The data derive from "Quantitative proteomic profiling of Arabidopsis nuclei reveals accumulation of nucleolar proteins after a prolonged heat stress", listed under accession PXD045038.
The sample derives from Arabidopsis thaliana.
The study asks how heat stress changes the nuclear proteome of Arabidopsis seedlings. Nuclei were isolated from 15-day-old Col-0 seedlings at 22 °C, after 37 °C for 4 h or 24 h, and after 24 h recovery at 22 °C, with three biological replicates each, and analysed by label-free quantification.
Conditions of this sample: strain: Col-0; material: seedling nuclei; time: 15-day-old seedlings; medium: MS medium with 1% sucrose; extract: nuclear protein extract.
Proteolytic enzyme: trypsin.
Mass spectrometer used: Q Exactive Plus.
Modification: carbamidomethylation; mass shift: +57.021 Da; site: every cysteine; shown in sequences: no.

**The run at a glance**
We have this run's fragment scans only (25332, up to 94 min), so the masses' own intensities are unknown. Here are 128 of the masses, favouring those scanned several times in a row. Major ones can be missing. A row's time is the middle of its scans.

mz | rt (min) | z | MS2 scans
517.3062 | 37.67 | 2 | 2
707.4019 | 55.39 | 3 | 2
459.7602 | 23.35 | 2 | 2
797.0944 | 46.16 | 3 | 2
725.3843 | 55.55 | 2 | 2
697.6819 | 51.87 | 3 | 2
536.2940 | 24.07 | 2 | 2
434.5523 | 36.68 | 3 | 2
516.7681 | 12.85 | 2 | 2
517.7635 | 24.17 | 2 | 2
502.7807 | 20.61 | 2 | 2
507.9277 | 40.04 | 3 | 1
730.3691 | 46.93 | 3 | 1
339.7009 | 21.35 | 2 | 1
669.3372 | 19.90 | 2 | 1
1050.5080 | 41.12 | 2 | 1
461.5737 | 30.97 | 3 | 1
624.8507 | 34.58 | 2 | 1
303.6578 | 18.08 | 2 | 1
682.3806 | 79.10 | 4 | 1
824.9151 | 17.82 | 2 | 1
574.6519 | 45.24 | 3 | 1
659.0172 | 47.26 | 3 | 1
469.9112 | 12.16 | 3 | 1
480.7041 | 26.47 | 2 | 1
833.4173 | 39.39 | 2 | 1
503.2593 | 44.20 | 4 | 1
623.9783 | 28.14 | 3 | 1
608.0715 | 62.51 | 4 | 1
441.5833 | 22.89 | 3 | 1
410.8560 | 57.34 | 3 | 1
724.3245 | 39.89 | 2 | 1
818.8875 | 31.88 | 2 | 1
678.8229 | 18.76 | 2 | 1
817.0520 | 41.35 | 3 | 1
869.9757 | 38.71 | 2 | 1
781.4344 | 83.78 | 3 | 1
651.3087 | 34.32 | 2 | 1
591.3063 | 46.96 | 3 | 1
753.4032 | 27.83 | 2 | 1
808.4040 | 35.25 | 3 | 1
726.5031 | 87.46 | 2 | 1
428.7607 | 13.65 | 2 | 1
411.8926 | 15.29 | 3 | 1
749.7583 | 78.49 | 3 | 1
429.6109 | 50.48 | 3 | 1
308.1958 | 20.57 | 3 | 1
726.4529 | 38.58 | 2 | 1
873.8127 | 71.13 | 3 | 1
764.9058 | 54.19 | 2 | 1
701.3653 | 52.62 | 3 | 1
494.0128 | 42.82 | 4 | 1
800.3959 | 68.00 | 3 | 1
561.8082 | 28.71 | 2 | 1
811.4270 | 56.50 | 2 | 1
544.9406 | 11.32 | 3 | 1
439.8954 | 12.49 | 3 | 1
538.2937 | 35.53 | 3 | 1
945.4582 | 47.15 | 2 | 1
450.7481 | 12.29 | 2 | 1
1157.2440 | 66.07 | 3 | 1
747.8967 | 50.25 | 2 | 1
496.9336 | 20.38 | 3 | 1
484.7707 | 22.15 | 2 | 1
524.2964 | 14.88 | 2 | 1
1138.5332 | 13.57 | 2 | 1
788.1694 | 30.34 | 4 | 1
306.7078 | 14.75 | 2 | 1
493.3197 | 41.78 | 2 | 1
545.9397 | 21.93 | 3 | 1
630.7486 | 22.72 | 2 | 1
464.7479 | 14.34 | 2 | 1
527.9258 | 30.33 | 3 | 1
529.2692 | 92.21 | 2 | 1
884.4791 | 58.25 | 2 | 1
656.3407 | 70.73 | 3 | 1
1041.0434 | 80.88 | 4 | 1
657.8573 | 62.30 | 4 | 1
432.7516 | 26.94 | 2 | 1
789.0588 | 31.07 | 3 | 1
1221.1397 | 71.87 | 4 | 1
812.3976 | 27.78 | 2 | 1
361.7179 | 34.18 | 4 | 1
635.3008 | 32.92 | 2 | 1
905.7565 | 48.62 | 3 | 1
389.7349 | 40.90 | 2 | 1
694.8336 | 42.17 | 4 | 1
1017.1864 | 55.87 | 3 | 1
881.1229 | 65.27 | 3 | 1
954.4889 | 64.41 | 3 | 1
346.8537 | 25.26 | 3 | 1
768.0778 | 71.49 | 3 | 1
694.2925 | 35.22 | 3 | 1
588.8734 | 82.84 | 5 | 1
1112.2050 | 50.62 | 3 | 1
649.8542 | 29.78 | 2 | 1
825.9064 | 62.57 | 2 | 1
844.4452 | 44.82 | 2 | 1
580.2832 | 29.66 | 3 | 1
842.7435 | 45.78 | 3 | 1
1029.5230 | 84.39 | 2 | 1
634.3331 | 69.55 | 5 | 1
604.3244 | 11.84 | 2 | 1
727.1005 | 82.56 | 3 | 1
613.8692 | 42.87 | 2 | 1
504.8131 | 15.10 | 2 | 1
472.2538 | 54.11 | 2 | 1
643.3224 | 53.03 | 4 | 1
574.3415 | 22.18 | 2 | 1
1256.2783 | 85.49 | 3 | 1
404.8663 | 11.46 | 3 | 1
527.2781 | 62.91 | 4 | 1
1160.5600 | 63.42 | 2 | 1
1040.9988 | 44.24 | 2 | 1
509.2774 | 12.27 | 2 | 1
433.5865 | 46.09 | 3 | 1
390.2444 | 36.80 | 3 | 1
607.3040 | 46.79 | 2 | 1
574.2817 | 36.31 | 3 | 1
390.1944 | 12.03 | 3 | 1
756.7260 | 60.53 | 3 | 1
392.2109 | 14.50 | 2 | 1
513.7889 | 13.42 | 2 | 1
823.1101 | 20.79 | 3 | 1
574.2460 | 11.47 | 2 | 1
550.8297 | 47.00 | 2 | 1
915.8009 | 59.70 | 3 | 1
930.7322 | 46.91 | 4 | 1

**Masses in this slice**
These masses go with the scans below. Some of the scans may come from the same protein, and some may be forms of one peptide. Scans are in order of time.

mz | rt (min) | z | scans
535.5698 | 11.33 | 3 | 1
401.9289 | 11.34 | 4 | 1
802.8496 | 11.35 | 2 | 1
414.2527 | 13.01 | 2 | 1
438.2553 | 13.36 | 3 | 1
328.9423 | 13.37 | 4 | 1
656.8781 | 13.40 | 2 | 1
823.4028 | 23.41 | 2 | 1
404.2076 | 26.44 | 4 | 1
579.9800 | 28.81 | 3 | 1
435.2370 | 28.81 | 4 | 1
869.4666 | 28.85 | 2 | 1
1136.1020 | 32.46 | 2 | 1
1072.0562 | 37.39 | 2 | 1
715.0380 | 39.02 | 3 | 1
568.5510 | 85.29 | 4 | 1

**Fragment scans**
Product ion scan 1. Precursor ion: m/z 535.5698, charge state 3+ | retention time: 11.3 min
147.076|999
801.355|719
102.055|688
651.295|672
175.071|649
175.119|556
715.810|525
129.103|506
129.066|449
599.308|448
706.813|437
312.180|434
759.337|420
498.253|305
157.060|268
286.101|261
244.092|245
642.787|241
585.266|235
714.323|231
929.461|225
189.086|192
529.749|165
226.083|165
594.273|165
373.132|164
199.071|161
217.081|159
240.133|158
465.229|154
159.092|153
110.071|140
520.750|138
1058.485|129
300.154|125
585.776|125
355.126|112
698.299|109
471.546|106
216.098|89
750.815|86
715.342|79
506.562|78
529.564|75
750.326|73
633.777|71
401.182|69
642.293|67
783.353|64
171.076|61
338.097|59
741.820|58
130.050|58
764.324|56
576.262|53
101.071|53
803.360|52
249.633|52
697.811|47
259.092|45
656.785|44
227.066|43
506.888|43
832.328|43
Labelled peaks: [(175.12, "y_1"), (312.18, "y_2"), (498.25, "y_3"), (249.63, "y_3++"), (599.31, "y_4"), (300.15, "y_4++"), (714.32, "y_5"), (801.36, "y_6"), (401.18, "y_6++"), (929.46, "y_7"), (465.23, "y_7++"), (1058.49, "y_8"), (529.75, "y_8++"), (594.27, "y_9++"), (651.30, "y_10++"), (715.81, "y_11++"), (759.34, "y_12++"), (175.07, "b_2"), (783.35, "y_6-H2O"), (520.75, "y_8-H2O++"), (585.27, "y_9-H2O++"), (642.29, "y_10-H2O++"), (642.79, "y_10-NH3++"), (706.81, "y_11-H2O++"), (750.33, "y_12-H2O++"), (750.82, "y_12-NH3++"), (157.06, "b_2-H2O"), (286.10, "b_3-H2O"), (147.08, "a_2"), (529.56, "precursor-H2O+++"), (189.09, "int. SE-CO"), (199.07, "int. SE-H2O"), (216.10, "int. EN-CO"), (217.08, "int. SE"), (226.08, "int. EN-H2O"), (244.09, "int. EN"), (259.09, "int. EE"), (355.13, "int. ENE-H2O"), (373.13, "int. ENE"), (102.06, "imm E"), (110.07, "imm H"), (159.09, "imm W")]
Candidate: SSENEEKSDTWHR
Probability correct: 0.99
From: 17.4 kDa class I heat shock protein (HSP17.4A, P19036)

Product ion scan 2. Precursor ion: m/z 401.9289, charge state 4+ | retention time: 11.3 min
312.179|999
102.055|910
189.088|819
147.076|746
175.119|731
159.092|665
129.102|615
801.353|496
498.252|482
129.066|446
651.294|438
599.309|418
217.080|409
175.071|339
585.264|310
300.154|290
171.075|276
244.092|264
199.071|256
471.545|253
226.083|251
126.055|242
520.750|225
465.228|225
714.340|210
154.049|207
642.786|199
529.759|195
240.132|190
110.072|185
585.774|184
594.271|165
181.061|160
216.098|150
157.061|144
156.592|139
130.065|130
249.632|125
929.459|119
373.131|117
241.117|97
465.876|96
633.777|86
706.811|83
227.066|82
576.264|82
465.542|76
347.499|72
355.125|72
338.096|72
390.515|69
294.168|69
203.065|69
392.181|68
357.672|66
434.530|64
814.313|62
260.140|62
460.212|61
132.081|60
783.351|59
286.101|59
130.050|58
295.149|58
Same neutral mass as scan 1, in a different charge state and at about the same time. Recurring here: scan 1's y_4, y_4++, y_6, y_7, y_7++, y_8++, y_9++ and y_10++.
Labelled peaks: [(175.12, "y_1"), (312.18, "y_2"), (156.59, "y_2++"), (498.25, "y_3"), (249.63, "y_3++"), (599.31, "y_4"), (300.15, "y_4++"), (714.34, "y_5"), (357.67, "y_5++"), (801.35, "y_6"), (929.46, "y_7"), (465.23, "y_7++"), (529.76, "y_8++"), (594.27, "y_9++"), (651.29, "y_10++"), (434.53, "y_10+++"), (175.07, "b_2"), (294.17, "y_2-H2O"), (295.15, "y_2-NH3"), (241.12, "y_3-NH3++"), (783.35, "y_6-H2O"), (392.18, "y_6-H2O++"), (520.75, "y_8-H2O++"), (585.26, "y_9-H2O++"), (642.79, "y_10-NH3++"), (706.81, "y_11-H2O++"), (157.06, "b_2-H2O"), (286.10, "b_3-H2O"), (147.08, "a_2"), (189.09, "int. SE-CO"), (199.07, "int. SE-H2O"), (203.07, "int. SD"), (216.10, "int. EN-CO"), (217.08, "int. SE"), (226.08, "int. EN-H2O"), (244.09, "int. EN"), (355.13, "int. ENE-H2O"), (373.13, "int. ENE"), (102.06, "imm E"), (110.07, "imm H"), (159.09, "imm W")]
Candidate: SSENEEKSDTWHR
Probability correct: 0.99
From: 17.4 kDa class I heat shock protein (HSP17.4A, P19036)

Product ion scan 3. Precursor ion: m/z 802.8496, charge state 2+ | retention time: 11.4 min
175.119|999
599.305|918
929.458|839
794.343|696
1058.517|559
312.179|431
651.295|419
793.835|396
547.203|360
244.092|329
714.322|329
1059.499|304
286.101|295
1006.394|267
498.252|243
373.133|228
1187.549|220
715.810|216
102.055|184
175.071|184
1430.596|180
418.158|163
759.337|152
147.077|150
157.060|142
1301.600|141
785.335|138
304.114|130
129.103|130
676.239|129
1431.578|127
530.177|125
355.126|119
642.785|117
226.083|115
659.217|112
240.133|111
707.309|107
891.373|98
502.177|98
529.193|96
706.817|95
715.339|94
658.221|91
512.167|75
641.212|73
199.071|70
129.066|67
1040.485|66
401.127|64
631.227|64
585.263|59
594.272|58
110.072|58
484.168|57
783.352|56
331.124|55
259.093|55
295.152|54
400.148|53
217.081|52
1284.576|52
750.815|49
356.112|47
The same neutral mass as scan 2, in a different charge state and at about the same time. Shared peaks include scan 2's b_2, y_1, y_2, y_3, y_4, y_7, y_9++ and y_10++.
Labelled peaks: [(175.12, "y_1"), (312.18, "y_2"), (498.25, "y_3"), (599.31, "y_4"), (714.32, "y_5"), (929.46, "y_7"), (1058.52, "y_8"), (1187.55, "y_9"), (594.27, "y_9++"), (1301.60, "y_10"), (651.30, "y_10++"), (715.81, "y_11++"), (759.34, "y_12++"), (175.07, "b_2"), (304.11, "b_3"), (418.16, "b_4"), (547.20, "b_5"), (676.24, "b_6"), (891.37, "b_8"), (1006.39, "b_9"), (1430.60, "b_12"), (295.15, "y_2-NH3"), (783.35, "y_6-H2O"), (1040.49, "y_8-H2O"), (585.26, "y_9-H2O++"), (1284.58, "y_10-NH3"), (642.79, "y_10-NH3++"), (706.82, "y_11-H2O++"), (707.31, "y_11-NH3++"), (750.82, "y_12-NH3++"), (157.06, "b_2-H2O"), (286.10, "b_3-H2O"), (400.15, "b_4-H2O"), (401.13, "b_4-NH3"), (529.19, "b_5-H2O"), (530.18, "b_5-NH3"), (658.22, "b_6-H2O"), (659.22, "b_6-NH3"), (147.08, "a_2"), (793.84, "precursor-H2O++"), (794.34, "precursor-NH3++"), (199.07, "int. SE-H2O"), (217.08, "int. SE"), (226.08, "int. EN-H2O"), (244.09, "int. EN"), (259.09, "int. EE"), (331.12, "int. SEN"), (355.13, "int. ENE-H2O"), (373.13, "int. ENE"), (502.18, "int. ENEE"), (102.06, "imm E"), (110.07, "imm H")]
Candidate: SSENEEKSDTWHR
Probability correct: 0.99
From: 17.4 kDa class I heat shock protein (HSP17.4A, P19036)

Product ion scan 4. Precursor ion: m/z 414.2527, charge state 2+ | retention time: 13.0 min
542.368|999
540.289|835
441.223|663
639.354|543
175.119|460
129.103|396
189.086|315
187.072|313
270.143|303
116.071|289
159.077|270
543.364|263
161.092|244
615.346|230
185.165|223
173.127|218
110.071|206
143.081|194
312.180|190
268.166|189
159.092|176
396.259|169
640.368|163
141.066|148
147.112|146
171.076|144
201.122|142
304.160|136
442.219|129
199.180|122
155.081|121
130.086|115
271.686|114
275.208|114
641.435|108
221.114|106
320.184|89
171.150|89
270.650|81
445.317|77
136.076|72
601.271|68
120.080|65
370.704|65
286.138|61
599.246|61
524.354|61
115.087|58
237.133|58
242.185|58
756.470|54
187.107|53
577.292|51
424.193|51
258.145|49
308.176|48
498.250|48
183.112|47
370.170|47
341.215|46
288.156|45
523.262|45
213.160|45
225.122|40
Labelled peaks: [(147.11, "y_1"), (275.21, "y_2"), (445.32, "y_4"), (542.37, "y_5"), (271.69, "y_5++"), (641.44, "y_6"), (756.47, "y_7"), (187.07, "b_2"), (286.14, "b_3"), (129.10, "y_1-H2O"), (130.09, "y_1-NH3"), (159.08, "a_2"), (258.15, "a_3"), (268.17, "int. PGL"), (396.26, "int. PGLK")]
Candidate: ADVPGLKK
Probability correct: 0.99
From: 17.4 kDa class I heat shock protein (HSP17.4A, P19036)

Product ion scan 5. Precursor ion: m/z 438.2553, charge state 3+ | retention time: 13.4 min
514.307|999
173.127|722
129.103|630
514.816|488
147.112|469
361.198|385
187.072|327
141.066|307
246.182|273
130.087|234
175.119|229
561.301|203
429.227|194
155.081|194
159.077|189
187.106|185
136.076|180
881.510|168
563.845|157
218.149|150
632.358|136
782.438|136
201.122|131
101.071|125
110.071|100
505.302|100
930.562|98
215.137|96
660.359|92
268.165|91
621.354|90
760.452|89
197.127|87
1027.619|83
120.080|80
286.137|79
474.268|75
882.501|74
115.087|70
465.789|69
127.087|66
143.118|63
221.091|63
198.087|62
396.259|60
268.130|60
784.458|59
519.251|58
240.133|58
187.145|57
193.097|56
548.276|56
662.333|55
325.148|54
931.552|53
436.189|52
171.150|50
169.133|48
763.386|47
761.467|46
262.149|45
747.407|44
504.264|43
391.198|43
Relative to scan 4, the neutral mass is about 485.25 Da heavier. Recurring here: that scan's b_2, b_3 and y_1. Shifted by that mass, divided by the ion's charge: that scan's y_2 to 760.45 (y_6 here), y_4 to 930.56 (y_8 here), y_5 to 1027.62 (y_9 here), y_5++ to 514.31 (y_9++ here).
Labelled peaks: [(147.11, "y_1"), (246.18, "y_2"), (504.26, "y_4"), (632.36, "y_5"), (760.45, "y_6"), (930.56, "y_8"), (465.79, "y_8++"), (1027.62, "y_9"), (514.31, "y_9++"), (563.85, "y_10++"), (621.35, "y_11++"), (187.07, "b_2"), (286.14, "b_3"), (129.10, "y_1-H2O"), (130.09, "y_1-NH3"), (505.30, "y_9-H2O++"), (268.13, "b_3-H2O"), (159.08, "a_2"), (268.17, "int. PGL"), (396.26, "int. PGLK")]
Candidate: ADVPGLKKEEVK
Probability correct: 0.99
From: 17.4 kDa class I heat shock protein (HSP17.4A, P19036)

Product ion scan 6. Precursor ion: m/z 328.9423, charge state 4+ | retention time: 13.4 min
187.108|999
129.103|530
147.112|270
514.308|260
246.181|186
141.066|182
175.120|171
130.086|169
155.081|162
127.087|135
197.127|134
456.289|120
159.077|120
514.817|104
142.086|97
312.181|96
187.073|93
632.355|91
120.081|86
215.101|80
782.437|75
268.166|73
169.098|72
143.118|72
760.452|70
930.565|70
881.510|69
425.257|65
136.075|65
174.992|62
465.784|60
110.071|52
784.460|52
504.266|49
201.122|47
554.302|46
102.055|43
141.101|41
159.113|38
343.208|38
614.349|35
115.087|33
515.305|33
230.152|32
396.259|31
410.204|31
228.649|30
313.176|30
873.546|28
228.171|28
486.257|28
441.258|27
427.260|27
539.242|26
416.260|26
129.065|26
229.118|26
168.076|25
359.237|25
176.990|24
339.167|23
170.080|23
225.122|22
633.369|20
The same neutral mass as scan 5, at another charge and at about the same time. The peaks in common include scan 5's y_1, y_2, y_4, y_5, y_6, y_8, y_8++ and y_9++.
Labelled peaks: [(147.11, "y_1"), (246.18, "y_2"), (504.27, "y_4"), (632.36, "y_5"), (760.45, "y_6"), (873.55, "y_7"), (930.57, "y_8"), (465.78, "y_8++"), (514.31, "y_9++"), (343.21, "y_9+++"), (187.07, "b_2"), (129.10, "y_1-H2O"), (130.09, "y_1-NH3"), (228.17, "y_2-H2O"), (486.26, "y_4-H2O"), (614.35, "y_5-H2O"), (159.08, "a_2"), (268.17, "int. PGL"), (396.26, "int. PGLK"), (102.06, "imm E")]
Candidate: ADVPGLKKEEVK
Probability correct: 0.99
From: 17.4 kDa class I heat shock protein (HSP17.4A, P19036)

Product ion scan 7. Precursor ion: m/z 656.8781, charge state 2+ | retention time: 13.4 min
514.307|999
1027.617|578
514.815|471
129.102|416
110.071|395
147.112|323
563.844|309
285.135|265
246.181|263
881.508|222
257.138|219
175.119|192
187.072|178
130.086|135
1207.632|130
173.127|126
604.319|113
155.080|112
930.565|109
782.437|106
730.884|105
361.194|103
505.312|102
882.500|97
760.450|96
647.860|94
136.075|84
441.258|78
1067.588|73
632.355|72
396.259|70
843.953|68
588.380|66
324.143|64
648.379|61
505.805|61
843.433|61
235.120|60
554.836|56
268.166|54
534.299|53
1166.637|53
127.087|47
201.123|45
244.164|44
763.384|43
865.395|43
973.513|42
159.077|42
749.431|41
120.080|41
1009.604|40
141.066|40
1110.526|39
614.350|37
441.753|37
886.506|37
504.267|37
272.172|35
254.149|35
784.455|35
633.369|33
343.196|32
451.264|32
The same neutral mass as scan 6, at another charge and at about the same time. Recurring here: scan 6's b_2, y_1, y_2, y_4, y_5, y_6, y_8 and y_9++.
Labelled peaks: [(147.11, "y_1"), (246.18, "y_2"), (504.27, "y_4"), (632.36, "y_5"), (760.45, "y_6"), (930.57, "y_8"), (1027.62, "y_9"), (514.31, "y_9++"), (563.84, "y_10++"), (187.07, "b_2"), (1067.59, "b_10"), (534.30, "b_10++"), (1166.64, "b_11"), (129.10, "y_1-H2O"), (130.09, "y_1-NH3"), (614.35, "y_5-H2O"), (1009.60, "y_9-H2O"), (505.31, "y_9-H2O++"), (505.81, "y_9-NH3++"), (554.84, "y_10-H2O++"), (159.08, "a_2"), (647.86, "precursor-H2O++"), (127.09, "int. PG-CO"), (155.08, "int. PG"), (254.15, "int. VPG"), (268.17, "int. PGL"), (396.26, "int. PGLK")]
Candidate: ADVPGLKKEEVK
Probability correct: 0.99
From: 17.4 kDa class I heat shock protein (HSP17.4A, P19036)

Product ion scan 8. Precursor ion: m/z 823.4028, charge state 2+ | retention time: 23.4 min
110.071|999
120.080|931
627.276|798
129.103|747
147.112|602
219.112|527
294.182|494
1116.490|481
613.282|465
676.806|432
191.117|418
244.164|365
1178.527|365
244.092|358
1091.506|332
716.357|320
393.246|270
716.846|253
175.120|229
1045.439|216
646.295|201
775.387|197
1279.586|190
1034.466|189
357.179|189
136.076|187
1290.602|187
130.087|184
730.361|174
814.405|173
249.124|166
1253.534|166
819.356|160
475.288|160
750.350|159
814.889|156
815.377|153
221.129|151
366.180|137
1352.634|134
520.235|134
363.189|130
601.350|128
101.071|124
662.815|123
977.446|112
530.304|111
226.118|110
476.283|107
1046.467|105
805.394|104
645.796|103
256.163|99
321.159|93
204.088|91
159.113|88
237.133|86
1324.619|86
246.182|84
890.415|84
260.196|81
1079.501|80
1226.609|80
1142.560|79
Labelled peaks: [(147.11, "y_1"), (294.18, "y_2"), (393.25, "y_3"), (530.30, "y_4"), (601.35, "y_5"), (716.36, "y_11++"), (819.36, "b_6"), (1045.44, "b_8"), (1116.49, "b_9"), (1253.53, "b_10"), (627.28, "b_10++"), (1352.63, "b_11"), (676.81, "b_11++"), (750.35, "b_12++"), (129.10, "y_1-H2O"), (130.09, "y_1-NH3"), (357.18, "y_6-NH3++"), (1324.62, "a_11"), (814.41, "precursor-H2O++"), (814.89, "precursor-NH3++"), (237.13, "int. HV"), (110.07, "imm H"), (120.08, "imm F")]
Candidate: VDW(diox)RETPEAHVFK
Probability correct: 0.85
From: 17.4 kDa class I heat shock protein (HSP17.4A, P19036) (or a close relative)

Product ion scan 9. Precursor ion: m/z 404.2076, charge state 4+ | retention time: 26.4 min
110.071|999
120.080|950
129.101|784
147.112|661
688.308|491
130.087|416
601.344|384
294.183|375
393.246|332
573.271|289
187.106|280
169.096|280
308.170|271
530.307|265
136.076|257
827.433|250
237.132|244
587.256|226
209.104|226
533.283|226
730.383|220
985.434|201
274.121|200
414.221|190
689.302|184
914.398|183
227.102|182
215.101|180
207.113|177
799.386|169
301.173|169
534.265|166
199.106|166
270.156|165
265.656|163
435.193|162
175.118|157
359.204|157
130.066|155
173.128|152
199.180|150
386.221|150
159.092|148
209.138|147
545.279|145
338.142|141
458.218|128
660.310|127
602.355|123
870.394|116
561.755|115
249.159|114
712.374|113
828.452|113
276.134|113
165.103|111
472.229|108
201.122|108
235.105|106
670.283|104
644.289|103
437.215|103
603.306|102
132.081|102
Relative to scan 8, this peptide measures about 31.99 Da lighter. The peaks in common include that scan's y_1, y_2, y_3, y_4 and y_5.
Labelled peaks: [(147.11, "y_1"), (294.18, "y_2"), (393.25, "y_3"), (530.31, "y_4"), (265.66, "y_4++"), (601.34, "y_5"), (301.17, "y_5++"), (201.12, "y_5+++"), (730.38, "y_6"), (827.43, "y_7"), (414.22, "y_7++"), (215.10, "b_2"), (129.10, "y_1-H2O"), (130.09, "y_1-NH3"), (712.37, "y_6-H2O"), (187.11, "a_2"), (199.11, "int. TP"), (209.14, "int. HV-CO"), (227.10, "int. PE"), (237.13, "int. HV"), (308.17, "int. AHV"), (338.14, "int. EAH"), (435.19, "int. PEAH"), (472.23, "int. WRE"), (534.27, "int. PEAHV"), (573.27, "int. WRET"), (587.26, "int. DWRE"), (110.07, "imm H"), (120.08, "imm F"), (159.09, "imm W")]
Candidate: VDWRETPEAHVFK
Probability correct: 0.99
From: 17.4 kDa class I heat shock protein (HSP17.4A, P19036) (or a close relative)

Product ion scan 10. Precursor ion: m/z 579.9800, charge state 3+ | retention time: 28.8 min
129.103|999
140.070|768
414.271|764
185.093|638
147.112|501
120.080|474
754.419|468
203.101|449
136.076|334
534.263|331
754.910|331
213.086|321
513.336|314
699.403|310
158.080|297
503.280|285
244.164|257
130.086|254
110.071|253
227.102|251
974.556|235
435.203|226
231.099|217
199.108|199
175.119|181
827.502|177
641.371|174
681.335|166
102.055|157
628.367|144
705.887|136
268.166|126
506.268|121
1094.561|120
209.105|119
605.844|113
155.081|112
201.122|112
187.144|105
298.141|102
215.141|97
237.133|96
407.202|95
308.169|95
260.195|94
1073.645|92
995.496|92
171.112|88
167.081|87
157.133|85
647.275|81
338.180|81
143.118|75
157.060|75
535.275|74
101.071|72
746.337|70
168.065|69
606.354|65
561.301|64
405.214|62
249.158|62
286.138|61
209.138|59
Labelled peaks: [(147.11, "y_1"), (260.20, "y_2"), (414.27, "y_4"), (513.34, "y_5"), (628.37, "y_6"), (699.40, "y_7"), (827.50, "y_8"), (974.56, "y_9"), (1073.65, "y_10"), (605.84, "y_11++"), (641.37, "y_12++"), (705.89, "y_13++"), (754.42, "y_14++"), (503.28, "y_14+++"), (231.10, "b_2"), (129.10, "y_1-H2O"), (130.09, "y_1-NH3"), (213.09, "b_2-H2O"), (647.28, "b_6-H2O"), (746.34, "b_7-H2O"), (102.06, "a_1"), (203.10, "a_2"), (143.12, "int. GL-CO"), (155.08, "int. PG"), (171.11, "int. GL"), (199.11, "int. TP"), (209.11, "int. AH"), (209.14, "int. HV-CO"), (227.10, "int. PE"), (237.13, "int. HV"), (268.17, "int. PGL"), (286.14, "int. ADV"), (298.14, "int. PEA"), (308.17, "int. AHV"), (534.26, "int. PEAHV"), (681.34, "int. PEAHVF"), (110.07, "imm H"), (120.08, "imm F")]
Candidate: ETPEAHVFKADVPGLK
Probability correct: 0.99
From: 17.4 kDa class I heat shock protein (HSP17.4A, P19036)

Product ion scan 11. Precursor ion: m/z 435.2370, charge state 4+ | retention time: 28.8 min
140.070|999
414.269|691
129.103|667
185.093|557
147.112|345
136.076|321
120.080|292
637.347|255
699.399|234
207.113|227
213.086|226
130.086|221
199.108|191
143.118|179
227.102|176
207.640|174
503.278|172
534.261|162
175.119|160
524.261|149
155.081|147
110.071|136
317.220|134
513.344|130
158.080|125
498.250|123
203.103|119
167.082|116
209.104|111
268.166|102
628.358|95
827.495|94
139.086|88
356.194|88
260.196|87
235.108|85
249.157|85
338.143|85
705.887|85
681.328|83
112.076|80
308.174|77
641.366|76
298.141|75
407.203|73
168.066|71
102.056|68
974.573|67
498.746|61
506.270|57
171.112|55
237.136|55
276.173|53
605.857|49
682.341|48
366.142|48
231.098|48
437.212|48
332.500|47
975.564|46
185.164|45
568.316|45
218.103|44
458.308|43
The same neutral mass as scan 10, in a different charge state and at about the same time. Shared peaks include scan 10's y_6, y_7, y_8, y_9, y_11++, y_12++, y_13++ and y_14+++.
Labelled peaks: [(147.11, "y_1"), (260.20, "y_2"), (317.22, "y_3"), (414.27, "y_4"), (207.64, "y_4++"), (513.34, "y_5"), (628.36, "y_6"), (699.40, "y_7"), (827.50, "y_8"), (974.57, "y_9"), (605.86, "y_11++"), (641.37, "y_12++"), (705.89, "y_13++"), (503.28, "y_14+++"), (231.10, "b_2"), (129.10, "y_1-H2O"), (130.09, "y_1-NH3"), (213.09, "b_2-H2O"), (102.06, "a_1"), (203.10, "a_2"), (268.17, "int. PGL"), (298.14, "int. PEA"), (338.14, "int. EAH"), (437.21, "int. EAHV"), (681.33, "int. PEAHVF"), (110.07, "imm H"), (120.08, "imm F")]
Candidate: ETPEAHVFKADVPGLK
Probability correct: 0.99
From: 17.4 kDa class I heat shock protein (HSP17.4A, P19036)

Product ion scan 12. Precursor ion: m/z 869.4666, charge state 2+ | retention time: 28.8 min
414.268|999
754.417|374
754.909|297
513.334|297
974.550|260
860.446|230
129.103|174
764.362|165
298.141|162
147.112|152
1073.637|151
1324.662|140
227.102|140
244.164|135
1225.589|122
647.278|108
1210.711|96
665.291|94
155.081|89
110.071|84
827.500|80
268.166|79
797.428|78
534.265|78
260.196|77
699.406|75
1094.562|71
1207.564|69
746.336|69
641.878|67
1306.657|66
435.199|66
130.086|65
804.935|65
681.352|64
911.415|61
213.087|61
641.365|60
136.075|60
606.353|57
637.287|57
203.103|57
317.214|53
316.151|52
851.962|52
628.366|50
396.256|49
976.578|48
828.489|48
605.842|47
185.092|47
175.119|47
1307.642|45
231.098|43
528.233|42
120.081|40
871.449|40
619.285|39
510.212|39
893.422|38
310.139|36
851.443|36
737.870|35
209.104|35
The same neutral mass as scan 11, at another charge and at about the same time. Shared peaks include that scan's y_2, y_3, y_4, y_5, y_6, y_7, y_8 and y_12++.
Labelled peaks: [(147.11, "y_1"), (260.20, "y_2"), (317.21, "y_3"), (414.27, "y_4"), (513.33, "y_5"), (628.37, "y_6"), (699.41, "y_7"), (827.50, "y_8"), (974.55, "y_9"), (1073.64, "y_10"), (1210.71, "y_11"), (605.84, "y_11++"), (641.37, "y_12++"), (754.42, "y_14++"), (804.94, "y_15++"), (231.10, "b_2"), (528.23, "b_5"), (665.29, "b_6"), (764.36, "b_7"), (911.42, "b_8"), (1225.59, "b_11"), (1324.66, "b_12"), (129.10, "y_1-H2O"), (130.09, "y_1-NH3"), (213.09, "b_2-H2O"), (310.14, "b_3-H2O"), (510.21, "b_5-H2O"), (647.28, "b_6-H2O"), (746.34, "b_7-H2O"), (893.42, "b_8-H2O"), (1207.56, "b_11-H2O"), (1306.66, "b_12-H2O"), (1307.64, "b_12-NH3"), (203.10, "a_2"), (860.45, "precursor-H2O++"), (155.08, "int. PG"), (209.10, "int. AH"), (227.10, "int. PE"), (268.17, "int. PGL"), (298.14, "int. PEA"), (435.20, "int. PEAH"), (534.27, "int. PEAHV"), (110.07, "imm H"), (120.08, "imm F")]
Candidate: ETPEAHVFKADVPGLK
Probability correct: 0.99
From: 17.4 kDa class I heat shock protein (HSP17.4A, P19036)

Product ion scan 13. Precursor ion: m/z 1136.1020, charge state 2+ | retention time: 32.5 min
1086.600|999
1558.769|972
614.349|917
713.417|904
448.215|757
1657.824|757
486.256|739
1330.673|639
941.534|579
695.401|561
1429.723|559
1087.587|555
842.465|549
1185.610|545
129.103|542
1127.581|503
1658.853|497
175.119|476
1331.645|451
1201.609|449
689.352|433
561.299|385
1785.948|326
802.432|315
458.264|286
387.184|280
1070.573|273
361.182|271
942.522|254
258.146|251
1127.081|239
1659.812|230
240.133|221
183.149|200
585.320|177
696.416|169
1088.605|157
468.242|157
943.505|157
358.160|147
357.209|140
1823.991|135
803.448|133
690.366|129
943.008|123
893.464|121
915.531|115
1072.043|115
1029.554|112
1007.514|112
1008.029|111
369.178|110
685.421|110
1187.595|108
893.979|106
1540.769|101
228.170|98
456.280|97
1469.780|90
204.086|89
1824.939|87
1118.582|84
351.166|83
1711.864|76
Labelled peaks: [(175.12, "y_1"), (361.18, "y_3"), (448.22, "y_4"), (561.30, "y_5"), (689.35, "y_6"), (802.43, "y_7"), (915.53, "y_8"), (1029.55, "y_9"), (1086.60, "y_10"), (1201.61, "y_11"), (1330.67, "y_12"), (1429.72, "y_13"), (1558.77, "y_14"), (1657.82, "y_15"), (1785.95, "y_16"), (893.46, "y_16++"), (943.01, "y_17++"), (1007.51, "y_18++"), (1072.04, "y_19++"), (258.15, "b_2"), (387.18, "b_3"), (486.26, "b_4"), (614.35, "b_5"), (713.42, "b_6"), (842.47, "b_7"), (941.53, "b_8"), (1070.57, "b_9"), (1185.61, "b_10"), (1823.99, "b_16"), (1540.77, "y_14-H2O"), (240.13, "b_2-H2O"), (369.18, "b_3-H2O"), (468.24, "b_4-H2O"), (695.40, "b_6-H2O"), (458.26, "a_4"), (685.42, "a_6"), (1127.08, "precursor-H2O++"), (1127.58, "precursor-NH3++"), (228.17, "int. VK"), (358.16, "int. EEV"), (456.28, "int. EVKV"), (943.51, "y_17++ isotope")]
Candidate: KEEVKVEVEDGNILQISGER
Probability correct: 0.99
From: 17.4 kDa class I heat shock protein (HSP17.4A, P19036) (or a close relative)

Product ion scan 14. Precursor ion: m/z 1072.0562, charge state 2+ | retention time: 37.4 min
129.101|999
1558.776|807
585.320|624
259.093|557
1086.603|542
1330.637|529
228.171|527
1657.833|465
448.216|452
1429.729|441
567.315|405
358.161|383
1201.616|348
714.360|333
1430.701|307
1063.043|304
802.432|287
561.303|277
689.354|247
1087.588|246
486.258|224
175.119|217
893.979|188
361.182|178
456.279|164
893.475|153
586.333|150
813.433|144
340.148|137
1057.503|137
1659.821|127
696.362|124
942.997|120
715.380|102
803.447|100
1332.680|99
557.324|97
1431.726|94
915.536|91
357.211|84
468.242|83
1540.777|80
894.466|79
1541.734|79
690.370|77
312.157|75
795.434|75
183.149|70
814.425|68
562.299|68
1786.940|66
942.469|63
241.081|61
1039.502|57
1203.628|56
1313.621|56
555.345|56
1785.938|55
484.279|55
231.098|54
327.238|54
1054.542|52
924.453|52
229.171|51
Compared with scan 13, the neutral mass is about 128.09 Da lighter. The peaks in common include scan 13's y_10, y_11, y_13, y_14, y_15, y_16, y_16++ and y_17++. Moved by the same mass: that scan's b_3 to 259.09 (b_2 here), b_4 to 358.16 (b_3 here), b_5 to 486.26 (b_4 here), b_6 to 585.32 (b_5 here), b_7 to 714.36 (b_6 here).
Labelled peaks: [(175.12, "y_1"), (361.18, "y_3"), (448.22, "y_4"), (561.30, "y_5"), (689.35, "y_6"), (802.43, "y_7"), (915.54, "y_8"), (1086.60, "y_10"), (1201.62, "y_11"), (1330.64, "y_12"), (1429.73, "y_13"), (715.38, "y_13++"), (1558.78, "y_14"), (1657.83, "y_15"), (1785.94, "y_16"), (893.48, "y_16++"), (943.00, "y_17++"), (259.09, "b_2"), (358.16, "b_3"), (486.26, "b_4"), (585.32, "b_5"), (714.36, "b_6"), (813.43, "b_7"), (942.47, "b_8"), (1057.50, "b_9"), (1313.62, "y_12-NH3"), (1540.78, "y_14-H2O"), (1541.73, "y_14-NH3"), (241.08, "b_2-H2O"), (340.15, "b_3-H2O"), (468.24, "b_4-H2O"), (567.32, "b_5-H2O"), (696.36, "b_6-H2O"), (795.43, "b_7-H2O"), (924.45, "b_8-H2O"), (1039.50, "b_9-H2O"), (231.10, "a_2"), (1063.04, "precursor-H2O++"), (228.17, "int. VK"), (327.24, "int. VKV"), (357.21, "int. EVK"), (456.28, "int. EVKV"), (893.98, "y_16++ isotope"), (1786.94, "y_16 isotope")]
Candidate: EEVKVEVEDGNILQISGER
Probability correct: 0.99
From: 17.4 kDa class I heat shock protein (HSP17.4A, P19036) (or a close relative)

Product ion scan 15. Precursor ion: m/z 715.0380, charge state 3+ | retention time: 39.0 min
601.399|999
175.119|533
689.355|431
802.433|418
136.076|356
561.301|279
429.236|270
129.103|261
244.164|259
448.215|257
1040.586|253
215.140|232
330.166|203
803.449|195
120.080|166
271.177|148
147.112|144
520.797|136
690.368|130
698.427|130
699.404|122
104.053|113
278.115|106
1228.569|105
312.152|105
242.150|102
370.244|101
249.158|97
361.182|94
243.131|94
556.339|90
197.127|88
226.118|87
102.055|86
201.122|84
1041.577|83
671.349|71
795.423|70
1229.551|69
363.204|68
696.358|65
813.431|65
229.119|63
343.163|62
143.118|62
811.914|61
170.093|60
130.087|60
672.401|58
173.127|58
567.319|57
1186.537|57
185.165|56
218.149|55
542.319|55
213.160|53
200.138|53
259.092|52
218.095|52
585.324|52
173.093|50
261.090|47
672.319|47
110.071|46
Same neutral mass as scan 14, at another charge, but 2 min later. Recurring here: that scan's b_5, b_7, y_1, y_3, y_4, y_5, y_6 and y_7.
Labelled peaks: [(175.12, "y_1"), (361.18, "y_3"), (448.22, "y_4"), (561.30, "y_5"), (689.36, "y_6"), (802.43, "y_7"), (259.09, "b_2"), (585.32, "b_5"), (813.43, "b_7"), (1228.57, "b_11"), (671.35, "y_6-H2O"), (567.32, "b_5-H2O"), (696.36, "b_6-H2O"), (795.42, "b_7-H2O"), (102.06, "a_1"), (330.17, "a_3")]
Candidate: EEVKVEVEDGNILQISGER
Probability correct: 0.99
From: 17.4 kDa class I heat shock protein (HSP17.4A, P19036) (or a close relative)

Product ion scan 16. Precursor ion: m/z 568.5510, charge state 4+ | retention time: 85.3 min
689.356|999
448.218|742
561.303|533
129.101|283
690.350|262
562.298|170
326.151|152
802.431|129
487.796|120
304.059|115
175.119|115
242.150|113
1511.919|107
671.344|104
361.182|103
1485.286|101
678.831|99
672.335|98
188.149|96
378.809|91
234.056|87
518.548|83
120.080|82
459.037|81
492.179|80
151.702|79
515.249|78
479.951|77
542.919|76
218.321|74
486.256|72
The same neutral mass as scan 13, at another charge, but 53 min later. Recurring here: that scan's b_4, y_1, y_3, y_4, y_5, y_6 and y_7.
Labelled peaks: [(175.12, "y_1"), (361.18, "y_3"), (448.22, "y_4"), (561.30, "y_5"), (689.36, "y_6"), (802.43, "y_7"), (486.26, "b_4"), (678.83, "b_12++"), (671.34, "y_6-H2O"), (672.34, "y_6-NH3"), (242.15, "int. LQ")]
Candidate: KEEVKVEVEDGNILQISGER
Probability correct: 0.90
From: 17.4 kDa class I heat shock protein (HSP17.4A, P19036) (or a close relative)

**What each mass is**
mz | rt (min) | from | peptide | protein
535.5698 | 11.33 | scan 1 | SSENEEKSDTWHR | HSP17.4A
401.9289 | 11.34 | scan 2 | SSENEEKSDTWHR | HSP17.4A
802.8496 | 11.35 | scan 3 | SSENEEKSDTWHR | HSP17.4A
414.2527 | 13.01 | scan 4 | ADVPGLKK | HSP17.4A
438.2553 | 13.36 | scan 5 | ADVPGLKKEEVK | HSP17.4A
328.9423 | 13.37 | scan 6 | ADVPGLKKEEVK | HSP17.4A
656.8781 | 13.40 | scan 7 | ADVPGLKKEEVK | HSP17.4A
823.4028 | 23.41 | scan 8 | VDW(diox)RETPEAHVFK | HSP17.4A (or a close relative)
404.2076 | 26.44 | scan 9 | VDWRETPEAHVFK | HSP17.4A (or a close relative)
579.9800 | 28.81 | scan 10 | ETPEAHVFKADVPGLK | HSP17.4A
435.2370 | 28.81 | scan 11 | ETPEAHVFKADVPGLK | HSP17.4A
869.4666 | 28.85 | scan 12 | ETPEAHVFKADVPGLK | HSP17.4A
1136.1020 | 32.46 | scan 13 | KEEVKVEVEDGNILQISGER | HSP17.4A (or a close relative)
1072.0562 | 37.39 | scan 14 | EEVKVEVEDGNILQISGER | HSP17.4A (or a close relative)
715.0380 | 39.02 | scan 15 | EEVKVEVEDGNILQISGER | HSP17.4A (or a close relative)
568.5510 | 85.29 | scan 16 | KEEVKVEVEDGNILQISGER | HSP17.4A (or a close relative)

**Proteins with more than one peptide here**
- Scans 1, 2, 3, 4, 5, 6, 7, 8, 9, 10, 11, 12, 13, 14, 15 and 16: 7 peptides of 17.4 kDa class I heat shock protein (HSP17.4A, P19036). These scans cover residues 51-103 of its 156 residues. 3 of the peptides could also come from a close relative.